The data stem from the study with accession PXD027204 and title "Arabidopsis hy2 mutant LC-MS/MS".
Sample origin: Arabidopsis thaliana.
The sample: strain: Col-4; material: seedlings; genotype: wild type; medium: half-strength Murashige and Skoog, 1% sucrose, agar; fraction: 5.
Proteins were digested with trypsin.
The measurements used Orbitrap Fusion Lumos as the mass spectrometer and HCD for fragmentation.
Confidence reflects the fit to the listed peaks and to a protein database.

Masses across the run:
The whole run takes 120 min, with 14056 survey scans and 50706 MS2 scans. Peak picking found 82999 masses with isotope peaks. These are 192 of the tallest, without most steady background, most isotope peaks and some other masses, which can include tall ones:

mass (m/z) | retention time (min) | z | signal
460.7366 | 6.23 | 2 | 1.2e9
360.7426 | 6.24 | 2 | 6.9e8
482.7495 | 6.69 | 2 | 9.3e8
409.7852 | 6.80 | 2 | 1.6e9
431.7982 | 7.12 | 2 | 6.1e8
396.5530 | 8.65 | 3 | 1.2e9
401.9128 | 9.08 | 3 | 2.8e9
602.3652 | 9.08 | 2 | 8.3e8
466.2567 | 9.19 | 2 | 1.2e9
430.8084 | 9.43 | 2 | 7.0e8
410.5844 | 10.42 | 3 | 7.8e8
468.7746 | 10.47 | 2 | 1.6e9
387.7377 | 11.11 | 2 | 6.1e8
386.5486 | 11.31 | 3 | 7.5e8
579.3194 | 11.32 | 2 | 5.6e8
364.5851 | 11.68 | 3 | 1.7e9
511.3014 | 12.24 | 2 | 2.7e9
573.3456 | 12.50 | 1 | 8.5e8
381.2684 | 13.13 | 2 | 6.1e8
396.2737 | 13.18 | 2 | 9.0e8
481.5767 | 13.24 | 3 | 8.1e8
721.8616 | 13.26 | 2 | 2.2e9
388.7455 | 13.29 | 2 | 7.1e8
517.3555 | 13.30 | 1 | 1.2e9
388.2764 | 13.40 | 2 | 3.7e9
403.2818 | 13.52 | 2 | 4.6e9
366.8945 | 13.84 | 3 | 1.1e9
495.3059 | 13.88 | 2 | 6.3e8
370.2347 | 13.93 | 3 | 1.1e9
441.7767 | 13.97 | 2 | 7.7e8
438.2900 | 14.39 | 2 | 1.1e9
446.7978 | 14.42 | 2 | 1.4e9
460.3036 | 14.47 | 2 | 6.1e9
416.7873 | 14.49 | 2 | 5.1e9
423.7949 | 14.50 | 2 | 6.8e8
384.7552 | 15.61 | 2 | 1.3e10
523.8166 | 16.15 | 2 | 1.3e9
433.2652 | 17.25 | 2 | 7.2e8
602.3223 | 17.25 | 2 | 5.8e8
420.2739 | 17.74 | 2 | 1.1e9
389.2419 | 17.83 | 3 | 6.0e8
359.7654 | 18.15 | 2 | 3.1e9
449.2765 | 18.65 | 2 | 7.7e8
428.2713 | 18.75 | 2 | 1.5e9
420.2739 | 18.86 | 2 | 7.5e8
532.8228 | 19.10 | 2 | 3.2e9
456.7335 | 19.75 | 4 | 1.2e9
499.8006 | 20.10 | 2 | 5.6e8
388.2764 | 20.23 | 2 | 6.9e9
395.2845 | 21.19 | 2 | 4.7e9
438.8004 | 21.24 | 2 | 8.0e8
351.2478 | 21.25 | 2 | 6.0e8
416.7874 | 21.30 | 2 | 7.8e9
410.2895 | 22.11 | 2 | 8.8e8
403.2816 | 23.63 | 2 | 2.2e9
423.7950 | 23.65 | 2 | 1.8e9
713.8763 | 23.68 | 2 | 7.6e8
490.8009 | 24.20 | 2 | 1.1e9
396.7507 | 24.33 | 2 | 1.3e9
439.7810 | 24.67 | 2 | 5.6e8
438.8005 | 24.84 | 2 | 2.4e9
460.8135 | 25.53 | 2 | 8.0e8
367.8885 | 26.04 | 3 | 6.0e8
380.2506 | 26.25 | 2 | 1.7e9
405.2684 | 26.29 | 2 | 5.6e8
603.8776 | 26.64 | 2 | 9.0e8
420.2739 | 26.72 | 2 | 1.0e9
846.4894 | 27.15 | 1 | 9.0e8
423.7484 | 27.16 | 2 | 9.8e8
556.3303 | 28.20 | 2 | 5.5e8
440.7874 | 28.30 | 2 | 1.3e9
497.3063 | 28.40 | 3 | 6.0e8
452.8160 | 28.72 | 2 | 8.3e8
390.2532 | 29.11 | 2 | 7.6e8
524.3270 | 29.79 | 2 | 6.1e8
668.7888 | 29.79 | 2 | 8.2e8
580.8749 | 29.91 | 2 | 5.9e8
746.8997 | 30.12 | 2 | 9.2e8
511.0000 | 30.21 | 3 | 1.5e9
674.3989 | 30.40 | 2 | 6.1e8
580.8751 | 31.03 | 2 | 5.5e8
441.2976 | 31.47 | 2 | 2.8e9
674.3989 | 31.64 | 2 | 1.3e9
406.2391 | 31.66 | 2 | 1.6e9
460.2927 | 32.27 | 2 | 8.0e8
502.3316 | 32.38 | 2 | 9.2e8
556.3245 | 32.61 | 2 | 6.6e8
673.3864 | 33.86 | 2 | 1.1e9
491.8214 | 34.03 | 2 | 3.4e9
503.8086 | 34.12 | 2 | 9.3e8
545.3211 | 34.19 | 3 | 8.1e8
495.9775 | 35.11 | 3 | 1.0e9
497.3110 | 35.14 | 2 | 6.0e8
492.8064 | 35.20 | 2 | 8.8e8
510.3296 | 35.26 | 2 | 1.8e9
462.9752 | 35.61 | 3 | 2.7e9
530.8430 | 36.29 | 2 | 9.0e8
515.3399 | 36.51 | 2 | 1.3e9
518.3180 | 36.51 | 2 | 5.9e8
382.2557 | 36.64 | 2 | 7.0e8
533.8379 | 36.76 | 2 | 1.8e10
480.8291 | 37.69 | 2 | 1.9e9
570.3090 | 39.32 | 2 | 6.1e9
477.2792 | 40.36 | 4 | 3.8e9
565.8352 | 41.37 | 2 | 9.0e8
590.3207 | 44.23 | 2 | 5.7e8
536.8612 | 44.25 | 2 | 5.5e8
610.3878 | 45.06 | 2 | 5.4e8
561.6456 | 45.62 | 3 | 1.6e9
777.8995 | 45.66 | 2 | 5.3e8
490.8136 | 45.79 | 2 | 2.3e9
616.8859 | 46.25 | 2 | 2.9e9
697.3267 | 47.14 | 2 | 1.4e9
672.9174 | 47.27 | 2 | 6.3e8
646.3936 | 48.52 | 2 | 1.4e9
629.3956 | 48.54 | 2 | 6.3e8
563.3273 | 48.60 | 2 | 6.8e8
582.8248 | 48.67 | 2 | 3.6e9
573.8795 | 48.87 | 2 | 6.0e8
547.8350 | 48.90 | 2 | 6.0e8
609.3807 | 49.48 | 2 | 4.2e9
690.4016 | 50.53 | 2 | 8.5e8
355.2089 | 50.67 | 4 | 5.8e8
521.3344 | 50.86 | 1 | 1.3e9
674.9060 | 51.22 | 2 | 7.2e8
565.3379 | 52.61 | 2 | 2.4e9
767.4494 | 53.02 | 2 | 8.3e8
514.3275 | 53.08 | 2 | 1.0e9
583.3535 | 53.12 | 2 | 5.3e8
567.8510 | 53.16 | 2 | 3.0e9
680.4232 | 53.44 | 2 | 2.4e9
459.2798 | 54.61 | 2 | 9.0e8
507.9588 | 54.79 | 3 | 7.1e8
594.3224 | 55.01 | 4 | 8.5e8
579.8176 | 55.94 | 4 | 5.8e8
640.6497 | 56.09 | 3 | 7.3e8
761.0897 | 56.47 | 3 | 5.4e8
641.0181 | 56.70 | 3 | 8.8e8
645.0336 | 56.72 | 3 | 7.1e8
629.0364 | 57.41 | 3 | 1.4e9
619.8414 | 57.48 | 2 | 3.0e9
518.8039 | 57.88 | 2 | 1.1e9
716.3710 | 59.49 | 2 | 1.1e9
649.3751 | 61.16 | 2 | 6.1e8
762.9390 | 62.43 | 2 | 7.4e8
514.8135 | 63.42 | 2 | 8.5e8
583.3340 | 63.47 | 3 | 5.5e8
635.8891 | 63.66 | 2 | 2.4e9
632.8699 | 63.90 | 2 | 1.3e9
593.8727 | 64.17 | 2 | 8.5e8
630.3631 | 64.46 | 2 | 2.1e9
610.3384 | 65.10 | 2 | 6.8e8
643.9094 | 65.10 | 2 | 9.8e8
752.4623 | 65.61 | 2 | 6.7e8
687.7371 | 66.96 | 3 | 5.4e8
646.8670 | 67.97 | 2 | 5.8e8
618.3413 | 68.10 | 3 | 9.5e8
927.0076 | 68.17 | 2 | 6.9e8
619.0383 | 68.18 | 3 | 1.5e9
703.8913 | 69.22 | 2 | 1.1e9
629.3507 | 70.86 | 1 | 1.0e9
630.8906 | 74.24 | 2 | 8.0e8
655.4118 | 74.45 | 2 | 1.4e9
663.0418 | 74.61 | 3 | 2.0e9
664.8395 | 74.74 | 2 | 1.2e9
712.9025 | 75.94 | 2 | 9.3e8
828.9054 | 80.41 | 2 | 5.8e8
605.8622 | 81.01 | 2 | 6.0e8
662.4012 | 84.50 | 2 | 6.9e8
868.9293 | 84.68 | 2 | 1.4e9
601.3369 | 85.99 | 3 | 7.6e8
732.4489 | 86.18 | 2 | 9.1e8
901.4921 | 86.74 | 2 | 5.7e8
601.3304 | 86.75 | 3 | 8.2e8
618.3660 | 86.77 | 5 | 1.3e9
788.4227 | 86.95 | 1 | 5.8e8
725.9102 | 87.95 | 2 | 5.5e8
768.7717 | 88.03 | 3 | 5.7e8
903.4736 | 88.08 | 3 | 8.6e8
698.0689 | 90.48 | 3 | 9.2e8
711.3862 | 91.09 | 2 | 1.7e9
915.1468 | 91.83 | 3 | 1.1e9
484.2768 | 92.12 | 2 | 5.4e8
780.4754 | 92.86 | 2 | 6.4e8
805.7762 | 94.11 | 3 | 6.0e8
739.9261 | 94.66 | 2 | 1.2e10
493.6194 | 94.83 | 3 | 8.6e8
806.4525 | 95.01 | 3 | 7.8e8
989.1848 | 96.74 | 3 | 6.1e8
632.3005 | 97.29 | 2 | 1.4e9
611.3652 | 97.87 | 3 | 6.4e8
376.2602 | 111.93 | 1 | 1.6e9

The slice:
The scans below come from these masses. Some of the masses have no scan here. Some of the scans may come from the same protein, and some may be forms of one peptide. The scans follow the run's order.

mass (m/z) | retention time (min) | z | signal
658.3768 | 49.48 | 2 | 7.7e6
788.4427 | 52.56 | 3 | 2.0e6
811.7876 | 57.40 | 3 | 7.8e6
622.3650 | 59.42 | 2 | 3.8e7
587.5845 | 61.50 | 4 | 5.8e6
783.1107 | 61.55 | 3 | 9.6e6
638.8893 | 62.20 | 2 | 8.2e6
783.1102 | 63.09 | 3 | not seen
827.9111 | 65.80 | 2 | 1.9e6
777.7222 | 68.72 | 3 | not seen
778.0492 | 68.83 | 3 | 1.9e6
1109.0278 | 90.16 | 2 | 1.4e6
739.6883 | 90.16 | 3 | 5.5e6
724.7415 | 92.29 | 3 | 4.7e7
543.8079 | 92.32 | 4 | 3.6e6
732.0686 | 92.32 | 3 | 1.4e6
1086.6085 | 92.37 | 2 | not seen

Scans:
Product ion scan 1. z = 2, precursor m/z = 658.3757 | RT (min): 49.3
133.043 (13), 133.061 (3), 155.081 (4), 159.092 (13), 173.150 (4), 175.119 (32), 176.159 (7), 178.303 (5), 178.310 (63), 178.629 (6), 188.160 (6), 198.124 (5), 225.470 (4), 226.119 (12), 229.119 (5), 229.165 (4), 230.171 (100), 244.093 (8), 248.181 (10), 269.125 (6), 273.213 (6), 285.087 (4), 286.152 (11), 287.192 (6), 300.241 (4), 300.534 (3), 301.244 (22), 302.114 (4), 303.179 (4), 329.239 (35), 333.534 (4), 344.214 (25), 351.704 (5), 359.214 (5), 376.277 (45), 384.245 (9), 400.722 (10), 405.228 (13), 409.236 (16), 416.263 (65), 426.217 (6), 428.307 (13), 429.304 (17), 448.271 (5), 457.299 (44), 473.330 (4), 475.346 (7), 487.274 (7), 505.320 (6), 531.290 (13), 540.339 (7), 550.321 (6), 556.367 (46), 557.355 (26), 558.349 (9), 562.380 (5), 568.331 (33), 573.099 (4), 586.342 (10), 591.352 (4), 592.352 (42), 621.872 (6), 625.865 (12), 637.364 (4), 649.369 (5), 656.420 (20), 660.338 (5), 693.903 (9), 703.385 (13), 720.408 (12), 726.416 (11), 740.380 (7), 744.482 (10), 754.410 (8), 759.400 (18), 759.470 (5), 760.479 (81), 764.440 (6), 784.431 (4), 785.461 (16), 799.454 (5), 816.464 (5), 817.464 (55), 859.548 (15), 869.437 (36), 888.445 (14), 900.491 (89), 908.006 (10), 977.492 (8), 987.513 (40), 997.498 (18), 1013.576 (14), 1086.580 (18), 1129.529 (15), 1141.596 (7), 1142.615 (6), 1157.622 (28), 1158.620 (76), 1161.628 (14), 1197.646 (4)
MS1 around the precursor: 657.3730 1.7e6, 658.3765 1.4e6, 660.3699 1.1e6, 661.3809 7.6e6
Interpretation: [+229.1629]-VVEVEDIQR (confidence 0.99)
Source protein: RuvB-like helicase (AT9943_LOCUS23344, A0A7G2FL66)
Matched peaks: y1 (175.119), y2 (303.179), y3 (416.263), y4 (531.290), y5 (660.338), y6 (759.400), y7 (888.445), y8 (987.513), b1 (329.239), b2 (428.307), b3 (557.355), b4 (656.420), b5 (785.461), b6 (900.491), b7 (1013.576), y2-NH3 (286.152), a1 (301.244), p-H2O++ (649.369), cleaved tag (230.171)

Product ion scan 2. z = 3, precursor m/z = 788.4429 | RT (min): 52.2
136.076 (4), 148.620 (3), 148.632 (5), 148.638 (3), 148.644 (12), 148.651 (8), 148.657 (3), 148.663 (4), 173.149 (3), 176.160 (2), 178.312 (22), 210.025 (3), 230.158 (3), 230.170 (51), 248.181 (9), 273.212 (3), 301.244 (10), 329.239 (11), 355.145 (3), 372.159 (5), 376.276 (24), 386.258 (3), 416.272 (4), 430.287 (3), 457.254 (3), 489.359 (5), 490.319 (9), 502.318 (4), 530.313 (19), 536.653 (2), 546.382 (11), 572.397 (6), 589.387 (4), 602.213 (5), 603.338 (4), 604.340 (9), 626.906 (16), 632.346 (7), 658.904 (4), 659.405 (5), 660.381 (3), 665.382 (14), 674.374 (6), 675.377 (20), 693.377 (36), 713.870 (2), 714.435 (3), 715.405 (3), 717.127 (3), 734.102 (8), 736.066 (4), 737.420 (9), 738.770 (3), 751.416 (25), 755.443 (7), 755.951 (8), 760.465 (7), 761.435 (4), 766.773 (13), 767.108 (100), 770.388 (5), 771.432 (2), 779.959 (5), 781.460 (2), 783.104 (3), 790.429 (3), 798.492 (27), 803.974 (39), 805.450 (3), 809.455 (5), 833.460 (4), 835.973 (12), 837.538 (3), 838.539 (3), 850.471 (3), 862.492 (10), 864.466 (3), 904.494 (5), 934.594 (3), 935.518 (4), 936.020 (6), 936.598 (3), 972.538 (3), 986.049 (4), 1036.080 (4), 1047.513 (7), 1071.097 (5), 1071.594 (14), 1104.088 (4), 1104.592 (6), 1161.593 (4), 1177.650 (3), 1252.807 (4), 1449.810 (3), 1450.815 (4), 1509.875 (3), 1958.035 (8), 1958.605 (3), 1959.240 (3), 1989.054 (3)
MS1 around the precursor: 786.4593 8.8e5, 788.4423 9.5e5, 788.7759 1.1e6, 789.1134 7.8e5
Interpretation: [+229.1629]-VSNYPPC[+57.0215]PK[+229.1629]PEM[+15.9949]IK[+229.1629] (confidence 0.99)
Source protein: 1-aminocyclopropane-1-carboxylate oxidase 2 (ACO2, Q41931)
Matched peaks: y1 (376.276), y2 (489.359), y5 (862.492), y7++ (658.904), y10++ (835.973), b1 (329.239), b2 (416.272), b3 (530.313), b4 (693.377), b5 (790.429), b7 (1047.513), b9++ (751.416), b11++ (864.466), y3-CH4SO (572.397), y5-CH4SO (798.492), y7-CH4SO (1252.807), y7-CH4SO++ (626.906), y10-CH4SO++ (803.974), a1 (301.244), a3 (502.318), a4 (665.382), p-CH4SO+++ (767.108), internal-PPC[+57.0215] (355.145), internal-PPC[+57.0215]PK[+229.1629] (809.455), imm(Y) (136.076), cleaved tag (230.170), y7++ isotope (659.405)

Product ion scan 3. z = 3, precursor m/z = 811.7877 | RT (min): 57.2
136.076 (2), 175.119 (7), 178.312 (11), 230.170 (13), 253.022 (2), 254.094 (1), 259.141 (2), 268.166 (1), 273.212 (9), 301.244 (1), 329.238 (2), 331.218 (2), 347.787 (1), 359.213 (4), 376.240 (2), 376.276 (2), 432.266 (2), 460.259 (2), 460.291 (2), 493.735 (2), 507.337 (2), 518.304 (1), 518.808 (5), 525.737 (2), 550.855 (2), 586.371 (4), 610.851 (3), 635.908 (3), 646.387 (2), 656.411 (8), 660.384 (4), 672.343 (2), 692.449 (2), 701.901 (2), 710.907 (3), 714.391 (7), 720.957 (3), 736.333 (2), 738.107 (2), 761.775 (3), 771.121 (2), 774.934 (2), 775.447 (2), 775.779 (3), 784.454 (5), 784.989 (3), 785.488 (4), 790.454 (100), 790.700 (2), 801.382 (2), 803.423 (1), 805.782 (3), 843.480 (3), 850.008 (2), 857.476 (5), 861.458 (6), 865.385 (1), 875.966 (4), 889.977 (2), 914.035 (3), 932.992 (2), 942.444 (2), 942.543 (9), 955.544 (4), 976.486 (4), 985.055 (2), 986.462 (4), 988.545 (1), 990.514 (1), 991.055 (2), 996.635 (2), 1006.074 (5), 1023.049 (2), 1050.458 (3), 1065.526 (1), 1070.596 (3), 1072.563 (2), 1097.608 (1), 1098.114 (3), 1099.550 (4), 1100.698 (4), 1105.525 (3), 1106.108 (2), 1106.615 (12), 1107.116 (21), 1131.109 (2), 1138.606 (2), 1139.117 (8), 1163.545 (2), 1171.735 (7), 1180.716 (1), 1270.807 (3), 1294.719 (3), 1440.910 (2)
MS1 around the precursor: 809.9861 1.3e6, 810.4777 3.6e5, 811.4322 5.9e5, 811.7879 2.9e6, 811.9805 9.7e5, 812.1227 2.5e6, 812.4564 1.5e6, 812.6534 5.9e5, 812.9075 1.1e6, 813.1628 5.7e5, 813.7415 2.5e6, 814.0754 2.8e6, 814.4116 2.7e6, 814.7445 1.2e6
Interpretation: [+229.1629]-ETM[+15.9949]EEQGLVASK[+229.1629]PVAITR (confidence 0.99)
Source protein: Uncharacterized protein At4g13200, chloroplastic (At4g13200, Q8LDV3)
Matched peaks: y1 (175.119), y4 (460.291), y6 (656.411), y7++ (507.337), y8 (1100.698), y8++ (550.855), y9 (1171.735), y9++ (586.371), y10 (1270.807), y10++ (635.908), y11++ (692.449), y12 (1440.910), y12++ (720.957), y13++ (784.989), y15++ (914.035), b1 (359.213), b2 (460.259), b4 (736.333), b5 (865.385), b7 (1050.458), b8 (1163.545), b15++ (1023.049), y2-NH3 (259.141), y7-NH3 (996.635), b4-CH4SO (672.343), b5-CH4SO (801.382), b7-CH4SO (986.462), b8-CH4SO (1099.550), b16-H2O++ (1070.596), a1 (331.218), a2 (432.266), p-CH4SO+++ (790.454), p-H2O+++ (805.782), internal-PVA (268.166), cleaved tag (230.170), y13++ isotope (785.488)
Likely also present: [+229.1629]-SSSTSK[+229.1629]PSVTQSDNNYEDFPNSQIR, charge 4, m/z 812.41; its peaks: y6 (714.391), y7 (861.458), y8 (976.486), y9 (1105.525)

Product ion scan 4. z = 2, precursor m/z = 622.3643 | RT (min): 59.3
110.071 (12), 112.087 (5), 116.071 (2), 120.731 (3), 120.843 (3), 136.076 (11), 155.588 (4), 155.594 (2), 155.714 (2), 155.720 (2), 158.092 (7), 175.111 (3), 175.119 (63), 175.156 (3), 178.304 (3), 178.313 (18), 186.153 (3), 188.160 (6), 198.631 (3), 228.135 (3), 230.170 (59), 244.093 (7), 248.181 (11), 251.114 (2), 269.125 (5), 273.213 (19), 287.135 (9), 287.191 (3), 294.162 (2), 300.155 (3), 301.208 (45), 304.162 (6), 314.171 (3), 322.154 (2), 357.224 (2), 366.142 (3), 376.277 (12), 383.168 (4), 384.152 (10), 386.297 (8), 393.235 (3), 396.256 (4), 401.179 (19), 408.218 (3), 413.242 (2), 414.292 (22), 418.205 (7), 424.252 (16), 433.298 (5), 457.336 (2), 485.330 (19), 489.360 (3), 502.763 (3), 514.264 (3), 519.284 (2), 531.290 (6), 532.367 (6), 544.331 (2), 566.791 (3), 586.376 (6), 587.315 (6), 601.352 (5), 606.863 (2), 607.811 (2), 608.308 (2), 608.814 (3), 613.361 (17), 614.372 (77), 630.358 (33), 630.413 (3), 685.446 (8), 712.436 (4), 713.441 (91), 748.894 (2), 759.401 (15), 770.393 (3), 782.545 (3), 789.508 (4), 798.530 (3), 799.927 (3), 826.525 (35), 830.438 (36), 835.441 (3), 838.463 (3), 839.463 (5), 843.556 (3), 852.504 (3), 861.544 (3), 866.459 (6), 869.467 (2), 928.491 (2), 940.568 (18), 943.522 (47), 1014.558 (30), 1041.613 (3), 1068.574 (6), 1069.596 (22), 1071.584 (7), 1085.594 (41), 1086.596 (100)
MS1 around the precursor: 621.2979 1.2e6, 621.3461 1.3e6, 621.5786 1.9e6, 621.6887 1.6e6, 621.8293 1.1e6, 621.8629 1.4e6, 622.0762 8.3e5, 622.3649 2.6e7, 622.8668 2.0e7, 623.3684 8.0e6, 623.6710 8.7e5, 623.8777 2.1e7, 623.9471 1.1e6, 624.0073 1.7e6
Interpretation: [+229.1629]-ALAEVINER (confidence 0.99)
Source protein: Uncharacterized protein At4g13200, chloroplastic (At4g13200, Q8LDV3)
Matched peaks: y1 (175.119), y2 (304.162), y3 (418.205), y4 (531.290), y5 (630.358), y6 (759.401), y7 (830.438), y8 (943.522), b1 (301.208), b2 (414.292), b3 (485.330), b4 (614.372), b5 (713.441), b6 (826.525), b7 (940.568), y1-NH3 (158.092), y2-NH3 (287.135), y3-NH3 (401.179), y4-NH3 (514.264), a1 (273.213), a2 (386.297), a3 (457.336), a4 (586.376), a5 (685.446), a6 (798.530), p-H2O++ (613.361), internal-IN (228.135), internal-NE (244.093), internal-AEV (300.155), internal-LAE (314.171), internal-LAEV (413.242), imm(R-NH3) (112.087), cleaved tag (230.170)

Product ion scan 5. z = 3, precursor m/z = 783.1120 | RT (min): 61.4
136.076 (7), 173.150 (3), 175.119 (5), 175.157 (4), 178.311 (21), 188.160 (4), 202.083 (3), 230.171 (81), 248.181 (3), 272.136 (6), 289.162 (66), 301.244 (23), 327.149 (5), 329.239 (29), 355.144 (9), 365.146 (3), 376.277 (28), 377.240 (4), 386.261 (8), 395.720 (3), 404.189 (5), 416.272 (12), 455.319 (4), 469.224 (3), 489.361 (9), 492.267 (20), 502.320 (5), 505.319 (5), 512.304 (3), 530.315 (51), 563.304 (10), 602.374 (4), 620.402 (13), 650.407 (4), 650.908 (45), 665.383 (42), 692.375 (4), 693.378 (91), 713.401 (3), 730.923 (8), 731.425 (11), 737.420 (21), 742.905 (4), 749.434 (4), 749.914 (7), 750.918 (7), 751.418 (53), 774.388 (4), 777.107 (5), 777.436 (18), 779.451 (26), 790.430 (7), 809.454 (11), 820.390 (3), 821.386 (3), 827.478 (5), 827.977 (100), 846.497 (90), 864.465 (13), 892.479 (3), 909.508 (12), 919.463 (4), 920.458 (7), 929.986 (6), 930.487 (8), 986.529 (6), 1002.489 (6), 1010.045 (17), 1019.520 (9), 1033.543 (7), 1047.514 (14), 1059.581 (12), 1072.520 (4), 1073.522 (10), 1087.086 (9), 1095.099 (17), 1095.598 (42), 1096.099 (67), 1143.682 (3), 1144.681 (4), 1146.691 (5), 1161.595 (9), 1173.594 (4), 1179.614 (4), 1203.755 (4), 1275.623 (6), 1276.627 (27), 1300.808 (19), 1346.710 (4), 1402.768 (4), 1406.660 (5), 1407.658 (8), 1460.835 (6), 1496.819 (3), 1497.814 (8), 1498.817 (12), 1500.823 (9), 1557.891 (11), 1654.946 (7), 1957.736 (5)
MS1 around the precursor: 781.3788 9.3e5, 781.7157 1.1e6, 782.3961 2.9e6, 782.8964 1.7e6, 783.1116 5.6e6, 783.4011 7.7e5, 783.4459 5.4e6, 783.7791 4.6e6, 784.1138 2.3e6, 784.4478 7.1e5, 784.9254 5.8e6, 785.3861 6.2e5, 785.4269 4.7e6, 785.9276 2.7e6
Relative to scan 2, this peptide measures about 15.99 Da lighter. Recurring here: that scan's b3, b4, b5, b7, b9++, b11++, y1 and y2. Moved by the same mass, divided by the ion's charge: that scan's y5 to 846.497, y7++ to 650.908, y10++ to 827.977.
Interpretation: [+229.1629]-VSNYPPC[+57.0215]PK[+229.1629]PEMIK[+229.1629] (confidence 0.99)
Source protein: 1-aminocyclopropane-1-carboxylate oxidase 2 (ACO2, Q41931)
Matched peaks: y1 (376.277), y2 (489.361), y3 (620.402), y5 (846.497), y6 (1203.755), y7 (1300.808), y7++ (650.908), y8 (1460.835), y8++ (730.923), y9 (1557.891), y9++ (779.451), y10 (1654.946), y10++ (827.977), y11++ (909.508), y13++ (1010.045), b1 (329.239), b2 (416.272), b3 (530.315), b4 (693.378), b5 (790.430), b7 (1047.514), b9++ (751.418), b11++ (864.465), b12++ (929.986), b13++ (986.529), b3-H2O (512.304), b9-NH3++ (742.905), a1 (301.244), a3 (502.320), a4 (665.383), a7 (1019.520), p-H2O+++ (777.107), p-NH3+++ (777.436), internal-SN (202.083), internal-PPC[+57.0215] (355.144), internal-SNY (365.146), internal-PK[+229.1629] (455.319), internal-PPC[+57.0215]PK[+229.1629] (809.454), imm(Y) (136.076), cleaved tag (230.171), y8++ isotope (731.425), b12++ isotope (930.487)

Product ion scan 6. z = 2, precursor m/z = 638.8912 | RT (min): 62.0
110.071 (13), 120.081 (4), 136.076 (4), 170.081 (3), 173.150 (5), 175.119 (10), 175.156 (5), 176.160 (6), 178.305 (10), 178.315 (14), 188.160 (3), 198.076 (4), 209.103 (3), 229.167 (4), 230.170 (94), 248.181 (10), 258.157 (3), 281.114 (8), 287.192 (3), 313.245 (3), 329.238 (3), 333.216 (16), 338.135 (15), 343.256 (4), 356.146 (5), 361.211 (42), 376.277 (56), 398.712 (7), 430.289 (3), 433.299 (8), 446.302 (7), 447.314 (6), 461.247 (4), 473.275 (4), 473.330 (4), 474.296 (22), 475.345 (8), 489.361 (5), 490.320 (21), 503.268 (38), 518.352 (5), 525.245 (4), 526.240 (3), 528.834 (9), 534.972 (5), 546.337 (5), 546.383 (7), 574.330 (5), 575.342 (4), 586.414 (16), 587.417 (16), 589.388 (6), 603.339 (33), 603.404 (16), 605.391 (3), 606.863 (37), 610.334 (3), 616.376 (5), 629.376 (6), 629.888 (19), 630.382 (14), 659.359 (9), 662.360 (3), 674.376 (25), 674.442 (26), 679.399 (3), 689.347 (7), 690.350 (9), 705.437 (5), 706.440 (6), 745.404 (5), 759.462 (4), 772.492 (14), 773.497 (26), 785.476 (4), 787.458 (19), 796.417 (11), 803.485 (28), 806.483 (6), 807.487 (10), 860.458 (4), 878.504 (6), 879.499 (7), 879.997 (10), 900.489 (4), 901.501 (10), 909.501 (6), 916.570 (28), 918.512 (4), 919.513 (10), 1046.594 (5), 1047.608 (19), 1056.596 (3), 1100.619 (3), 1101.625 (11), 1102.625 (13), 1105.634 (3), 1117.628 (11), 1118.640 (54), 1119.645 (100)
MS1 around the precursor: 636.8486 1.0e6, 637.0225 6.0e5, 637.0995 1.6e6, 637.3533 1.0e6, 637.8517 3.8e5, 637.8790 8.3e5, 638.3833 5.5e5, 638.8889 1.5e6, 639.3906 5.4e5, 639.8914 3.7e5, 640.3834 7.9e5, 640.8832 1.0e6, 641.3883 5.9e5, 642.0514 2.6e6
Interpretation: [+229.1629]-MIEALNK[+229.1629] (confidence 0.99)
Source protein: RuvB-like helicase (AT9943_LOCUS23344, A0A7G2FL66)
Matched peaks: y1 (376.277), y2 (490.320), y3 (603.404), y4 (674.442), y5 (803.485), y6 (916.570), b1 (361.211), b2 (474.296), b3 (603.339), b4 (674.376), b5 (787.458), b6 (901.501), y5-H2O (785.476), a1 (333.216), a2 (446.302), a3 (575.342), a5 (759.462), p-H2O++ (629.888), p-NH3++ (630.382), cleaved tag (230.170)

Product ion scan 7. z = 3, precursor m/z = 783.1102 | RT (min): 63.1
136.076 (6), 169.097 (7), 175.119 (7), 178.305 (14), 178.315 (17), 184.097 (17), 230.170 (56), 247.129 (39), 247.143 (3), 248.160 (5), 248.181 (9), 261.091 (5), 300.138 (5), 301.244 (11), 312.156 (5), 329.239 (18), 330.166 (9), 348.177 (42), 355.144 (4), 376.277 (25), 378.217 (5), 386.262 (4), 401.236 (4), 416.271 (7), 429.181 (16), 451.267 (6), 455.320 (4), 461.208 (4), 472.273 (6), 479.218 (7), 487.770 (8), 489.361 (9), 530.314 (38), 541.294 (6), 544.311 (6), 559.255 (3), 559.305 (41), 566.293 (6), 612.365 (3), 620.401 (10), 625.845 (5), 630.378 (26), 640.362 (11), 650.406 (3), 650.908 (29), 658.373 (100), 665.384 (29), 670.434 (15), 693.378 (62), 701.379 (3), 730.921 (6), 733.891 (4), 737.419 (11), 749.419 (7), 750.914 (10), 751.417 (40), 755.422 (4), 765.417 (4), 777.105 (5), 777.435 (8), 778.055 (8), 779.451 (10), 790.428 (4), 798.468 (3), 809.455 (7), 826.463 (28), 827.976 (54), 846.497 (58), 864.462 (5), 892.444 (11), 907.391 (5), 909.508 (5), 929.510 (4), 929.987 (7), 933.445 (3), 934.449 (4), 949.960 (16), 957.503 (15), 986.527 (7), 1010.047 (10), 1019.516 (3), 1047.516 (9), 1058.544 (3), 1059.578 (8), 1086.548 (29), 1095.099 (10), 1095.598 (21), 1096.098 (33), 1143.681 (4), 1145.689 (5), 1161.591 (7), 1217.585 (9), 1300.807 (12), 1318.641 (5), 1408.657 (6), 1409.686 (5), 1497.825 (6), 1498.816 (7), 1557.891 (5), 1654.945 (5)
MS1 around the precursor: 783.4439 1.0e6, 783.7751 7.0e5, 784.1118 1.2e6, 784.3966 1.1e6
Same precursor as scan 5, but 2 min later. Recurring here: that scan's y7++, y8++, y9, y9++, y10, y10++, y11++ and y13++.
Interpretation: [+229.1629]-VSNYPPC[+57.0215]PK[+229.1629]PEMIK[+229.1629] (confidence 0.99)
Source protein: 1-aminocyclopropane-1-carboxylate oxidase 2 (ACO2, Q41931)
Matched peaks: y1 (376.277), y2 (489.361), y3 (620.401), y5 (846.497), y7 (1300.807), y7++ (650.908), y8++ (730.921), y9 (1557.891), y9++ (779.451), y10 (1654.945), y10++ (827.976), y11++ (909.508), y13++ (1010.047), b1 (329.239), b2 (416.271), b3 (530.314), b4 (693.378), b5 (790.428), b7 (1047.516), b9++ (751.417), b11++ (864.462), b12++ (929.987), b13++ (986.527), a1 (301.244), a4 (665.384), a7 (1019.516), p-H2O+++ (777.105), p-NH3+++ (777.435), internal-PPC[+57.0215] (355.144), internal-PPC[+57.0215]PK[+229.1629] (809.455), imm(Y) (136.076), cleaved tag (230.170)

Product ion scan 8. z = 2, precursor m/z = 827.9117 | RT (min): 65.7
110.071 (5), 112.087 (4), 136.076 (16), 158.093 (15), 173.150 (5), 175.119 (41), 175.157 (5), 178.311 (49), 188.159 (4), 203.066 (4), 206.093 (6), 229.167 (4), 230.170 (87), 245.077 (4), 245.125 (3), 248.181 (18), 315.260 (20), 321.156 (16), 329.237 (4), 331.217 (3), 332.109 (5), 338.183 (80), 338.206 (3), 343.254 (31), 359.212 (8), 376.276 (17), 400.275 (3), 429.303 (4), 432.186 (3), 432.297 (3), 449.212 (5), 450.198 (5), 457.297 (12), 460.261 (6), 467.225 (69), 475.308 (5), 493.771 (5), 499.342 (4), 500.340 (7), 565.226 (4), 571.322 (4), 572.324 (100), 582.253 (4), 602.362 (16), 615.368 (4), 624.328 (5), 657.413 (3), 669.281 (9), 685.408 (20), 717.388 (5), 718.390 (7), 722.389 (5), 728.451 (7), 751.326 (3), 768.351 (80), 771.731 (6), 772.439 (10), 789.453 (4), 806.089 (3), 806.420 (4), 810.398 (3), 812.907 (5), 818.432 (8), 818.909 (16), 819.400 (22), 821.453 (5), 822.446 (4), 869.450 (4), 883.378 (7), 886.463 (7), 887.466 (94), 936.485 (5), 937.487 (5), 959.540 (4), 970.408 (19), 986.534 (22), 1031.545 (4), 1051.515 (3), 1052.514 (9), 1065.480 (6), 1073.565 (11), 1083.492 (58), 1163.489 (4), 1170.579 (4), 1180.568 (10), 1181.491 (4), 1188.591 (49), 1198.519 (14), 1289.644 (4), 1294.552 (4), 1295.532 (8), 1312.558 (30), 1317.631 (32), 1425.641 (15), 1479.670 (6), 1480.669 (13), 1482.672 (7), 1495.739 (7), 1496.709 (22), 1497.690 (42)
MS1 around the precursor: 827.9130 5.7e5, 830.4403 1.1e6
Interpretation: [+229.1629]-LNDISDVSDEYR (confidence 0.99)
Source protein: 1-aminocyclopropane-1-carboxylate oxidase 2 (ACO2, Q41931)
Matched peaks: y1 (175.119), y2 (338.183), y3 (467.225), y4 (582.253), y5 (669.281), y6 (768.351), y7 (883.378), y8 (970.408), y9 (1083.492), y10 (1198.519), y11 (1312.558), b1 (343.254), b2 (457.297), b3 (572.324), b4 (685.408), b5 (772.439), b6 (887.466), b7 (986.534), b8 (1073.565), b9 (1188.591), b10 (1317.631), y1-NH3 (158.093), y2-NH3 (321.156), y3-H2O (449.212), y3-NH3 (450.198), y4-NH3 (565.226), y6-NH3 (751.326), y9-H2O (1065.480), y10-NH3 (1181.491), y11-H2O (1294.552), y11-NH3 (1295.532), b6-H2O (869.450), b9-H2O (1170.579), a1 (315.260), a2 (429.303), a4 (657.413), a10 (1289.644), p-H2O++ (818.909), p-NH3++ (819.400), internal-SD (203.066), internal-DE (245.077), internal-SDE (332.109), imm(R-NH3) (112.087), imm(Y) (136.076), cleaved tag (230.170)

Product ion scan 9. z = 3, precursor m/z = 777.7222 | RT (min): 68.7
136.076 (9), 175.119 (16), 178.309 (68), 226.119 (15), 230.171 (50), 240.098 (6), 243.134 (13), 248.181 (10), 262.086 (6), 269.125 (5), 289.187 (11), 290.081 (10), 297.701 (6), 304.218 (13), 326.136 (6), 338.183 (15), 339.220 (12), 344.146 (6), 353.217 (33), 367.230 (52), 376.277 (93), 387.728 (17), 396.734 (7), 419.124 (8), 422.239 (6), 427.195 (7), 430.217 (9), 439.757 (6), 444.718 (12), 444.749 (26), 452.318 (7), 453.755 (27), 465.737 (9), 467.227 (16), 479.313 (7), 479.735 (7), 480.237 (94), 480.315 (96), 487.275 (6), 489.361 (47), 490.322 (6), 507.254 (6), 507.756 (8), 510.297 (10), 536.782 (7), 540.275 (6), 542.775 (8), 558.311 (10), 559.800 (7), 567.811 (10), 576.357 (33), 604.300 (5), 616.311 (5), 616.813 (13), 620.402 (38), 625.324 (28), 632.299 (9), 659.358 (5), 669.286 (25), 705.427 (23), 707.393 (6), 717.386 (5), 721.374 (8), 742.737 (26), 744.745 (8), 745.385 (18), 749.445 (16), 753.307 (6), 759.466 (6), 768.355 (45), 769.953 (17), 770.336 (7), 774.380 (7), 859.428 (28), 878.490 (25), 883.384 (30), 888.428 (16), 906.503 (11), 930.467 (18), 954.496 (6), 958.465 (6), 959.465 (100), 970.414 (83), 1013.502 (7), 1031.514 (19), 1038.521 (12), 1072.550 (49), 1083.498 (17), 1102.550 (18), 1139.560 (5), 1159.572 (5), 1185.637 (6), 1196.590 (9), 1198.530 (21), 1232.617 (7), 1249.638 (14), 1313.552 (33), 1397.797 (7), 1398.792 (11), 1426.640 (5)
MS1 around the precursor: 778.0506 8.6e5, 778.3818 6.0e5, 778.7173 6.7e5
Compared with scan 8, the neutral mass is about 676.34 Da heavier. Recurring here: that scan's y2, y3, y5, y6, y7, y8, y9 and y10.
Interpretation: [+229.1629]-HLPQSNLNDISDVSDEYR (confidence 0.99)
Source protein: 1-aminocyclopropane-1-carboxylate oxidase 2 (ACO2, Q41931)
Matched peaks: y1 (175.119), y2 (338.183), y3 (467.227), y5 (669.286), y6 (768.355), y7 (883.384), y8 (970.414), y9 (1083.498), y10 (1198.530), b1 (367.230), b2 (480.315), b3++ (289.187), b4 (705.427), b4++ (353.217), b5++ (396.734), b6 (906.503), b6++ (453.755), b7++ (510.297), b5-H2O++ (387.728), b6-H2O++ (444.749), b8-H2O++ (558.311), a2 (452.318), internal-PQSN (427.195), imm(Y) (136.076), cleaved tag (230.171)

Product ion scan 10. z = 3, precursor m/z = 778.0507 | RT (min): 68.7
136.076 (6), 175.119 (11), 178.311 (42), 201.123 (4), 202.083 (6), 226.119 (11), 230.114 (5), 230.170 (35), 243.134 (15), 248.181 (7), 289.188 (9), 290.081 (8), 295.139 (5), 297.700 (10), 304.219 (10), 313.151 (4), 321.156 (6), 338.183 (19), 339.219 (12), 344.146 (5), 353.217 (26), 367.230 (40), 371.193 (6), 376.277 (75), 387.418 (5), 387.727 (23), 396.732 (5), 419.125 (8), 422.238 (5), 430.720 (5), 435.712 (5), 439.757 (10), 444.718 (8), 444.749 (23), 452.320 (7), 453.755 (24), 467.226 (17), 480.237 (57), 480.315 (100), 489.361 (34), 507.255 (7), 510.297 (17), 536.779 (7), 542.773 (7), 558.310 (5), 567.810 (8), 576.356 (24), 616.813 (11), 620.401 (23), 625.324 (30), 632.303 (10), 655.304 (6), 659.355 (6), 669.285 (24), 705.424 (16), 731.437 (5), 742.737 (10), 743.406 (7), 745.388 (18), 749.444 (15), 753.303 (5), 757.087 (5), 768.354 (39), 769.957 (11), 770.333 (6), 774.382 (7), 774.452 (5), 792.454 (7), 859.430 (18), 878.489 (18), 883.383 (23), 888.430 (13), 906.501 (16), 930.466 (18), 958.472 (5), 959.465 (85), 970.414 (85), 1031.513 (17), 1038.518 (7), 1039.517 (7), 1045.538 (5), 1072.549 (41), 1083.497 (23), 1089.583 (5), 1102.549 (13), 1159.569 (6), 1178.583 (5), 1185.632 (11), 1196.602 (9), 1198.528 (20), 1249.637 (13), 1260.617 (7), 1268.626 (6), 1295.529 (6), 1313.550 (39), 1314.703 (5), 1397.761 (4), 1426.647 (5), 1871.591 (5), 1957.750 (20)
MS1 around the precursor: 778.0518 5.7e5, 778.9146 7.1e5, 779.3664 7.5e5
Relative to scan 9, the neutral mass is about 0.99 Da heavier. Recurring here: scan 9's y2, y3, y5, y6, y7, y8, y9 and y10.
Interpretation: [+229.1629]-HLPQSNLN[+0.9840]DISDVSDEYR (confidence 0.99)
Source protein: 1-aminocyclopropane-1-carboxylate oxidase 2 (ACO2, Q41931)
Matched peaks: y1 (175.119), y2 (338.183), y3 (467.226), y5 (669.285), y6 (768.354), y7 (883.383), y8 (970.414), y9 (1083.497), y10 (1198.528), y11 (1313.550), y12 (1426.647), b1 (367.230), b2 (480.315), b3++ (289.188), b4 (705.424), b4++ (353.217), b5 (792.454), b5++ (396.732), b6 (906.501), b6++ (453.755), b7++ (510.297), b8++ (567.810), b9 (1249.637), b9++ (625.324), y2-NH3 (321.156), b5-H2O (774.452), b5-H2O++ (387.727), b6-H2O++ (444.749), b9-NH3++ (616.813), b12-NH3++ (774.382), a2 (452.320), internal-IS (201.123), internal-SN (202.083), internal-PQ (226.119), internal-PQS-H2O (295.139), internal-PQS (313.151), internal-LN[+0.9840]D (344.146), internal-PQSNLN[+0.9840] (655.304), imm(Y) (136.076), cleaved tag (230.170)

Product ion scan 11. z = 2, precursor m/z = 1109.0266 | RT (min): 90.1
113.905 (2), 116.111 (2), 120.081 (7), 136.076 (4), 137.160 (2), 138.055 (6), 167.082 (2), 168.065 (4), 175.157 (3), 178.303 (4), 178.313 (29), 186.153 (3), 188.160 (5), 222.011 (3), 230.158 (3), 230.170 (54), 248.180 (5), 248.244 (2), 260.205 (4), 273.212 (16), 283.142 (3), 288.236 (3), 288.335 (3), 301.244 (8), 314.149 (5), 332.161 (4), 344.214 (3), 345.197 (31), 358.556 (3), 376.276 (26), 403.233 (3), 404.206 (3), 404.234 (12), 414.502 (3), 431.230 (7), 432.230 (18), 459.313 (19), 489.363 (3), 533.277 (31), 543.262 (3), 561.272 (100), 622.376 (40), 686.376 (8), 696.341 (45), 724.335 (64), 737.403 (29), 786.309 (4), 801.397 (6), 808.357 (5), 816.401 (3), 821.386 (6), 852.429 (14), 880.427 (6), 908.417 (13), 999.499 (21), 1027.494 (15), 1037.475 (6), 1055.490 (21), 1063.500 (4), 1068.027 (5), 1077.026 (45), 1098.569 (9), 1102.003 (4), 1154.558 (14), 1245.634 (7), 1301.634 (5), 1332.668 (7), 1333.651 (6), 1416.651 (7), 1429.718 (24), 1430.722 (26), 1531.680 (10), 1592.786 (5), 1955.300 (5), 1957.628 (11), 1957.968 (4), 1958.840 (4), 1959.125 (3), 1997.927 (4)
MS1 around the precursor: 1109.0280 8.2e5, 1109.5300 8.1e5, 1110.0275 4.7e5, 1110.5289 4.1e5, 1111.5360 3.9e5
Interpretation: [+229.1629]-DSEYPSFVFDDYM[+15.9949]K[+229.1629] (confidence 0.99)
Source protein: 1-aminocyclopropane-1-carboxylate oxidase 2 (ACO2, Q41931)
Matched peaks: y1 (376.276), y3 (686.376), y4 (801.397), y6 (1063.500), b1 (345.197), b2 (432.230), b3 (561.272), b4 (724.335), b5 (821.386), b6 (908.417), b7 (1055.490), b8 (1154.558), b9 (1301.634), b10 (1416.651), b11 (1531.680), y2-CH4SO (459.313), y3-CH4SO (622.376), y4-CH4SO (737.403), y5-CH4SO (852.429), y6-CH4SO (999.499), y7-CH4SO (1098.569), y8-CH4SO (1245.634), y9-CH4SO (1332.668), y10-CH4SO (1429.718), y11-CH4SO (1592.786), b3-H2O (543.262), b7-H2O (1037.475), a2 (404.234), a3 (533.277), a4 (696.341), a6 (880.427), a7 (1027.494), p-CH4SO++ (1077.026), internal-PSF-H2O (314.149), internal-PSF (332.161), internal-PSFV (431.230), imm(F) (120.081), imm(Y) (136.076), cleaved tag (230.170), y10-CH4SO isotope (1430.722)

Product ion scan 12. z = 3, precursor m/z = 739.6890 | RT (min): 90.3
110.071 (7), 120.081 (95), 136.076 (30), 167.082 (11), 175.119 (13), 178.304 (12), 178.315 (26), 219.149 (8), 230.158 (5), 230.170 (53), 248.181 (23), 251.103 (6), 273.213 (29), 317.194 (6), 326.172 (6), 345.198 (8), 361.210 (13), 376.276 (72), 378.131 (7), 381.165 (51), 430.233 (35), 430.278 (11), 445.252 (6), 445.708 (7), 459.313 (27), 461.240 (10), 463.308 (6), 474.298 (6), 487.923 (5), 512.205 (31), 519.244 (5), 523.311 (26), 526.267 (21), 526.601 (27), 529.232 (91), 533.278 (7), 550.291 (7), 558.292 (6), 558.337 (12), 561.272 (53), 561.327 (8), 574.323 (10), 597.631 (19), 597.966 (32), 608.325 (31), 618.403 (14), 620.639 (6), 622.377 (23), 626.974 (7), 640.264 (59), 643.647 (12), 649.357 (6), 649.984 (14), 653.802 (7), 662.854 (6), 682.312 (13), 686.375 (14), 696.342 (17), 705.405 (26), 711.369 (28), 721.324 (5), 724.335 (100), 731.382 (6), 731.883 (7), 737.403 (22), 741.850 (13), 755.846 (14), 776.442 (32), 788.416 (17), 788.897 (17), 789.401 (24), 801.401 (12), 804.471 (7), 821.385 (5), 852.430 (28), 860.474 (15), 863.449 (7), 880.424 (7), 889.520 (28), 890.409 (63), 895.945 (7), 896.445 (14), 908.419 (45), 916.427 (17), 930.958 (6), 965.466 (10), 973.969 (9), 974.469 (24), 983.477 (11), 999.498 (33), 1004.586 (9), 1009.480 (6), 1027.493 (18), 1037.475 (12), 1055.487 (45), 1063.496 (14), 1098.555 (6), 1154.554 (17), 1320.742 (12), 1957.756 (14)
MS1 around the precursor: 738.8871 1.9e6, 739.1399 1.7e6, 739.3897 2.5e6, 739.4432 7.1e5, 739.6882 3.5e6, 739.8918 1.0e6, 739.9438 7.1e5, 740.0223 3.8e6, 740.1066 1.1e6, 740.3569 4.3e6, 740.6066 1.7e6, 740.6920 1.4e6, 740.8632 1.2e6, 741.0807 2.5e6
Same neutral mass as scan 11, at another charge and at about the same time. Shared peaks include that scan's b5, b6, b7, b8, y1, y3, y4 and y6.
Interpretation: [+229.1629]-DSEYPSFVFDDYM[+15.9949]K[+229.1629] (confidence 0.99)
Source protein: 1-aminocyclopropane-1-carboxylate oxidase 2 (ACO2, Q41931)
Matched peaks: y1 (376.276), y2 (523.311), y3 (686.375), y4 (801.401), y5 (916.427), y6 (1063.496), b1 (345.198), b3 (561.272), b4 (724.335), b5 (821.385), b6 (908.419), b7 (1055.487), b8 (1154.554), y2-CH4SO (459.313), y3-CH4SO (622.377), y4-CH4SO (737.403), y5-CH4SO (852.430), y6-CH4SO (999.498), b6-H2O (890.409), b7-H2O (1037.475), a3 (533.278), a4 (696.342), a6 (880.424), a7 (1027.493), internal-FDD (378.131), imm(F) (120.081), imm(Y) (136.076), cleaved tag (230.170)

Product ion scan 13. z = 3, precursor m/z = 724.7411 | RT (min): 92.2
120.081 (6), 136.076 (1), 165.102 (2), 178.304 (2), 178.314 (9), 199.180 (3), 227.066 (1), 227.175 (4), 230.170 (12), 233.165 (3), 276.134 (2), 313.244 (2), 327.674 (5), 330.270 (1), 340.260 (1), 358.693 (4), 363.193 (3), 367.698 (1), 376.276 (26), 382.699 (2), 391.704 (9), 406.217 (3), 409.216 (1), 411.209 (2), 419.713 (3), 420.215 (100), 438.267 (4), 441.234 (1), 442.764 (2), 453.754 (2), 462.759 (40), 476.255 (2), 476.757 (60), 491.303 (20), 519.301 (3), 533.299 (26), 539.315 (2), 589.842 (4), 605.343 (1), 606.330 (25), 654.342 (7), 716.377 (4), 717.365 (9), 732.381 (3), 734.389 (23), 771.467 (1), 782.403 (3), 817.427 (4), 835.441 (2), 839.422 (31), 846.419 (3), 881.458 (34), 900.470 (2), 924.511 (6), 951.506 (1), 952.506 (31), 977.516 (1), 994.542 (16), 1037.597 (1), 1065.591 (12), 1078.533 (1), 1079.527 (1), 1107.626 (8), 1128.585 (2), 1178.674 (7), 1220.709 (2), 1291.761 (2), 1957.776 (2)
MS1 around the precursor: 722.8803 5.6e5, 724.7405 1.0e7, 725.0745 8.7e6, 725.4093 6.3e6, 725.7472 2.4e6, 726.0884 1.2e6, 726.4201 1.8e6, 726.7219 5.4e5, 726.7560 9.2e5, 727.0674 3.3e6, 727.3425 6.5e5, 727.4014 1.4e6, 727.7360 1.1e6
Interpretation: [+229.1629]-AHTDAGGIILLFQDDK[+229.1629] (confidence 0.90); or [+229.1629]-AHTDAGGLILLFQDDK[+229.1629] (confidence 0.05)
Source protein: 1-aminocyclopropane-1-carboxylate oxidase 2 (ACO2, Q41931) (or a close relative)
Matched peaks for the first candidate: y1 (376.276), y2 (491.303), y3 (606.330), y4 (734.389), y4++ (367.698), y5 (881.458), y5++ (441.234), y6 (994.542), y7 (1107.626), y8 (1220.709), b2 (438.267), b3 (539.315), b4 (654.342), b4++ (327.674), b5++ (363.193), b6 (782.403), b6++ (391.704), b7 (839.422), b7++ (420.215), b8 (952.506), b8++ (476.757), b9 (1065.591), b9++ (533.299), b10 (1178.674), b10++ (589.842), b11 (1291.761), y4-H2O (716.377), y4-NH3 (717.365), y4-H2O++ (358.693), y6-NH3 (977.516), b6-H2O++ (382.699), b7-H2O++ (411.209), a8 (924.511), a9 (1037.597), internal-II-CO (199.180), internal-II (227.175), internal-FQ (276.134), internal-IIL (340.260), imm(F) (120.081), cleaved tag (230.170)

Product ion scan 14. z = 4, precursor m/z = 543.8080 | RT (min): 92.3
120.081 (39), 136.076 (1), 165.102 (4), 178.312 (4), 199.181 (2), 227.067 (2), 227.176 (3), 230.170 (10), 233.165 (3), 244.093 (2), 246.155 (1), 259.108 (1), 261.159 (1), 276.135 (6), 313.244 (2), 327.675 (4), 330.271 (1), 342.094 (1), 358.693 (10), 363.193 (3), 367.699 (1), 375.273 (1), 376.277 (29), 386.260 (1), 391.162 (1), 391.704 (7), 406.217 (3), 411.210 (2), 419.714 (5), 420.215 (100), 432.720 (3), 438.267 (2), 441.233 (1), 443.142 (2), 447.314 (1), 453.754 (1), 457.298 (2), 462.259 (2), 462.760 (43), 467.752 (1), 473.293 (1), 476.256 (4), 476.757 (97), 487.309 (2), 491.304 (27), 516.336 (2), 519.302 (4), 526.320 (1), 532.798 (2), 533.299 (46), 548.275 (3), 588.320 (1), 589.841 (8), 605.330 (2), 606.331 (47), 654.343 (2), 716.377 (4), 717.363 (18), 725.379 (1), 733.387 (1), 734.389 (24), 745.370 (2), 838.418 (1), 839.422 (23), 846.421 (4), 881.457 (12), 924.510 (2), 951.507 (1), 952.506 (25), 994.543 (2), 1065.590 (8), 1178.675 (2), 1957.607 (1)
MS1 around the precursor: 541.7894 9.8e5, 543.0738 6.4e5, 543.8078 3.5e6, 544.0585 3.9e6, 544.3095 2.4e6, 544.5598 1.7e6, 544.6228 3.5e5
Same neutral mass as scan 13, in a different charge state and at about the same time. Recurring here: that scan's y1, y2, y3, y4, y4++, y5, y5++ and y6.
Interpretation: [+229.1629]-AHTDAGGIILLFQDDK[+229.1629] (confidence 0.90); or [+229.1629]-AHTDAGGLILLFQDDK[+229.1629] (confidence 0.05)
Source protein: 1-aminocyclopropane-1-carboxylate oxidase 2 (ACO2, Q41931) (or a close relative)
Matched peaks for the first candidate: y1 (376.277), y2 (491.304), y2++ (246.155), y3 (606.331), y4 (734.389), y4++ (367.699), y5 (881.457), y5++ (441.233), y6 (994.543), b2 (438.267), b4 (654.343), b4++ (327.675), b5 (725.379), b5++ (363.193), b6++ (391.704), b7 (839.422), b7++ (420.215), b8 (952.506), b8++ (476.757), b9 (1065.590), b9++ (533.299), b10 (1178.675), b10++ (589.841), y2-H2O (473.293), y3-H2O (588.320), y4-H2O (716.377), y4-NH3 (717.363), y4-H2O++ (358.693), y5-NH3++ (432.720), b3-H2O++ (261.159), b7-H2O++ (411.210), b8-H2O++ (467.752), a8 (924.510), internal-II-CO (199.181), internal-II (227.176), internal-QD (244.093), internal-FQ (276.135), internal-FQD (391.162), imm(F) (120.081), cleaved tag (230.170)

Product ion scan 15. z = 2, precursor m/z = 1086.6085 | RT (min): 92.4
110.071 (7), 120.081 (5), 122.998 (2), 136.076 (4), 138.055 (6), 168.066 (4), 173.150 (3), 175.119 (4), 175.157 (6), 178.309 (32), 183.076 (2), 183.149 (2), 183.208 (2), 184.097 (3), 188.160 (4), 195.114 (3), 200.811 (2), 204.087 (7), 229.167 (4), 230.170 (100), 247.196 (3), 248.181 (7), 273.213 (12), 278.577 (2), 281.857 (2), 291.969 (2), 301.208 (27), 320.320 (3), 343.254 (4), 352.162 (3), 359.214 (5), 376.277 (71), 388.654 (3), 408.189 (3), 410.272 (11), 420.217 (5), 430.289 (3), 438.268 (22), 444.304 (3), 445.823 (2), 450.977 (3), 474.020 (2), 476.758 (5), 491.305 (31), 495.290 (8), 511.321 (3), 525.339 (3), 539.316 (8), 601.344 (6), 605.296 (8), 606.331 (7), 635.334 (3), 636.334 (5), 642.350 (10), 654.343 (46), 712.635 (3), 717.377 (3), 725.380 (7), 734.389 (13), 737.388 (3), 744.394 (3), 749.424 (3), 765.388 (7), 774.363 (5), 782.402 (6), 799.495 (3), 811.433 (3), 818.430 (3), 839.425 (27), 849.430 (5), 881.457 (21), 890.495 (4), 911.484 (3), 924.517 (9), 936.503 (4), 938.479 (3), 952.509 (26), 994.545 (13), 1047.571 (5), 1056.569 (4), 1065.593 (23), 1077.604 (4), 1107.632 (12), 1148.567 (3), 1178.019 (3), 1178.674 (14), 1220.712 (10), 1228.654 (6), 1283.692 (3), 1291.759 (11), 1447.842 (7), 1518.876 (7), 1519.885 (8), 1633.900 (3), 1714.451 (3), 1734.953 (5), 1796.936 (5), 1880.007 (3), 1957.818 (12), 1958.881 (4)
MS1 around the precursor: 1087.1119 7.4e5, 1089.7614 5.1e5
Same neutral mass as scan 14, at another charge and at about the same time. The peaks in common include scan 14's b9, b10, y1, y2, y3, y4, y5 and y6.
Interpretation: [+229.1629]-AHTDAGGIILLFQDDK[+229.1629] (confidence 0.90); or [+229.1629]-AHTDAGGLILLFQDDK[+229.1629] (confidence 0.05)
Source protein: 1-aminocyclopropane-1-carboxylate oxidase 2 (ACO2, Q41931) (or a close relative)
Matched peaks for the first candidate: y1 (376.277), y2 (491.305), y3 (606.331), y4 (734.389), y5 (881.457), y6 (994.545), y7 (1107.632), y8 (1220.712), y11 (1447.842), y12 (1518.876), y13 (1633.900), y14 (1734.953), y15++ (936.503), b1 (301.208), b2 (438.268), b3 (539.316), b4 (654.343), b5 (725.380), b6 (782.402), b7 (839.425), b8 (952.509), b8++ (476.758), b9 (1065.593), b10 (1178.674), b11 (1291.759), b15 (1796.936), b4-H2O (636.334), a1 (273.213), a2 (410.272), a3 (511.321), a7 (811.433), a8 (924.517), p-H2O++ (1077.604), imm(H) (110.071), imm(F) (120.081), cleaved tag (230.170), y12 isotope (1519.885)

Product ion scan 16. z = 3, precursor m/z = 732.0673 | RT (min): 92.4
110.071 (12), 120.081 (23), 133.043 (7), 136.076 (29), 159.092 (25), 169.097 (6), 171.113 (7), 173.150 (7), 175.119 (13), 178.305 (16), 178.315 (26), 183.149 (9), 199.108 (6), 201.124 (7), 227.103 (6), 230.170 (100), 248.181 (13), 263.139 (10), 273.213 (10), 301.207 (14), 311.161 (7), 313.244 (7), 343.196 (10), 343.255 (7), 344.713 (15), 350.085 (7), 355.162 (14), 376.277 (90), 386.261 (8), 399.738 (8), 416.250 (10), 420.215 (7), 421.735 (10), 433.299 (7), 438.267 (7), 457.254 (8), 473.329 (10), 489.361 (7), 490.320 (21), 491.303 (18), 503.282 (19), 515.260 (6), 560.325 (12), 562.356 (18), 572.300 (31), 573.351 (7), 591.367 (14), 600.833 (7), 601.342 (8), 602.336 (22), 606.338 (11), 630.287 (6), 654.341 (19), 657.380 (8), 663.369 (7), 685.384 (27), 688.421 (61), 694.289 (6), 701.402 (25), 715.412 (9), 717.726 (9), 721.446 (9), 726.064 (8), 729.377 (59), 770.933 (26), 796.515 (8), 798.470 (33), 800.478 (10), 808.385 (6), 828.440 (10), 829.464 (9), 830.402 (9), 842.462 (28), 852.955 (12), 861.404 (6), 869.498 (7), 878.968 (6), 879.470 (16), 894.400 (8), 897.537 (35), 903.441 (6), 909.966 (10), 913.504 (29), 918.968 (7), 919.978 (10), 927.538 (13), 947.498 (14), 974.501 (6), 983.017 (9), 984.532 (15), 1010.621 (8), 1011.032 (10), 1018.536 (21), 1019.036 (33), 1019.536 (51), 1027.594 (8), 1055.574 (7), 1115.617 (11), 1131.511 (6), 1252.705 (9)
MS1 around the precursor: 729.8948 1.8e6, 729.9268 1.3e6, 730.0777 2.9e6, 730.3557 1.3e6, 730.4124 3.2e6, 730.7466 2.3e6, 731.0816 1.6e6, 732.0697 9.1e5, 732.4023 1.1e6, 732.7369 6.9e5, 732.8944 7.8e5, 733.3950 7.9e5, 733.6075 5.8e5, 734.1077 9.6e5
Interpretation: none found

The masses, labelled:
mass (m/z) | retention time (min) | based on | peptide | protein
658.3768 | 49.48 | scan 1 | [+229.1629]-VVEVEDIQR | RuvB-like helicase (A0A7G2FL66)
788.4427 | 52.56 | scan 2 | [+229.1629]-VSNYPPC[+57.0215]PK[+229.1629]PEM[+15.9949]IK[+229.1629] | ACO2
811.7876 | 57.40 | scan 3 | [+229.1629]-ETM[+15.9949]EEQGLVASK[+229.1629]PVAITR | At4g13200
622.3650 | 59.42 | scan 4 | [+229.1629]-ALAEVINER | At4g13200
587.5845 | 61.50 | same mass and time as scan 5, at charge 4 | [+229.1629]-VSNYPPC[+57.0215]PK[+229.1629]PEMIK[+229.1629] | ACO2
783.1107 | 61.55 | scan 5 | [+229.1629]-VSNYPPC[+57.0215]PK[+229.1629]PEMIK[+229.1629] | ACO2
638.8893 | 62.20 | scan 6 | [+229.1629]-MIEALNK[+229.1629] | RuvB-like helicase (A0A7G2FL66)
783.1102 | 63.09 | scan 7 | [+229.1629]-VSNYPPC[+57.0215]PK[+229.1629]PEMIK[+229.1629] | ACO2
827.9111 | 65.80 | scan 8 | [+229.1629]-LNDISDVSDEYR | ACO2
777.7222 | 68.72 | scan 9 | [+229.1629]-HLPQSNLNDISDVSDEYR | ACO2
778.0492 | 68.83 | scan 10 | [+229.1629]-HLPQSNLN[+0.9840]DISDVSDEYR | ACO2
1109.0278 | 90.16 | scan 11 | [+229.1629]-DSEYPSFVFDDYM[+15.9949]K[+229.1629] | ACO2
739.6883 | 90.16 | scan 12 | [+229.1629]-DSEYPSFVFDDYM[+15.9949]K[+229.1629] | ACO2
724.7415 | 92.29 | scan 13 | [+229.1629]-AHTDAGGIILLFQDDK[+229.1629] | ACO2 (or a close relative)
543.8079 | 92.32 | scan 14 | [+229.1629]-AHTDAGGIILLFQDDK[+229.1629] | ACO2 (or a close relative)
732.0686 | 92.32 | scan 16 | unknown | -
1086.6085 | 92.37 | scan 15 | [+229.1629]-AHTDAGGIILLFQDDK[+229.1629] | ACO2 (or a close relative)

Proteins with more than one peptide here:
- Scans 1 and 6: 2 peptides of RuvB-like helicase (AT9943_LOCUS23344, A0A7G2FL66). These scans cover residues 152-158 and 394-402 of its 570 residues.
- Scans 2, 5, 7, 8, 9, 10, 11, 12, 13, 14 and 15: 5 peptides of 1-aminocyclopropane-1-carboxylate oxidase 2 (ACO2, Q41931). These scans cover residues 97-114, 162-175, 179-194 and 272-285 of its 320 residues. 1 of the peptides could also come from a close relative.
- Scans 3 and 4: 2 peptides of Uncharacterized protein At4g13200, chloroplastic (At4g13200, Q8LDV3). These scans cover residues 81-89 and 133-150 of its 185 residues.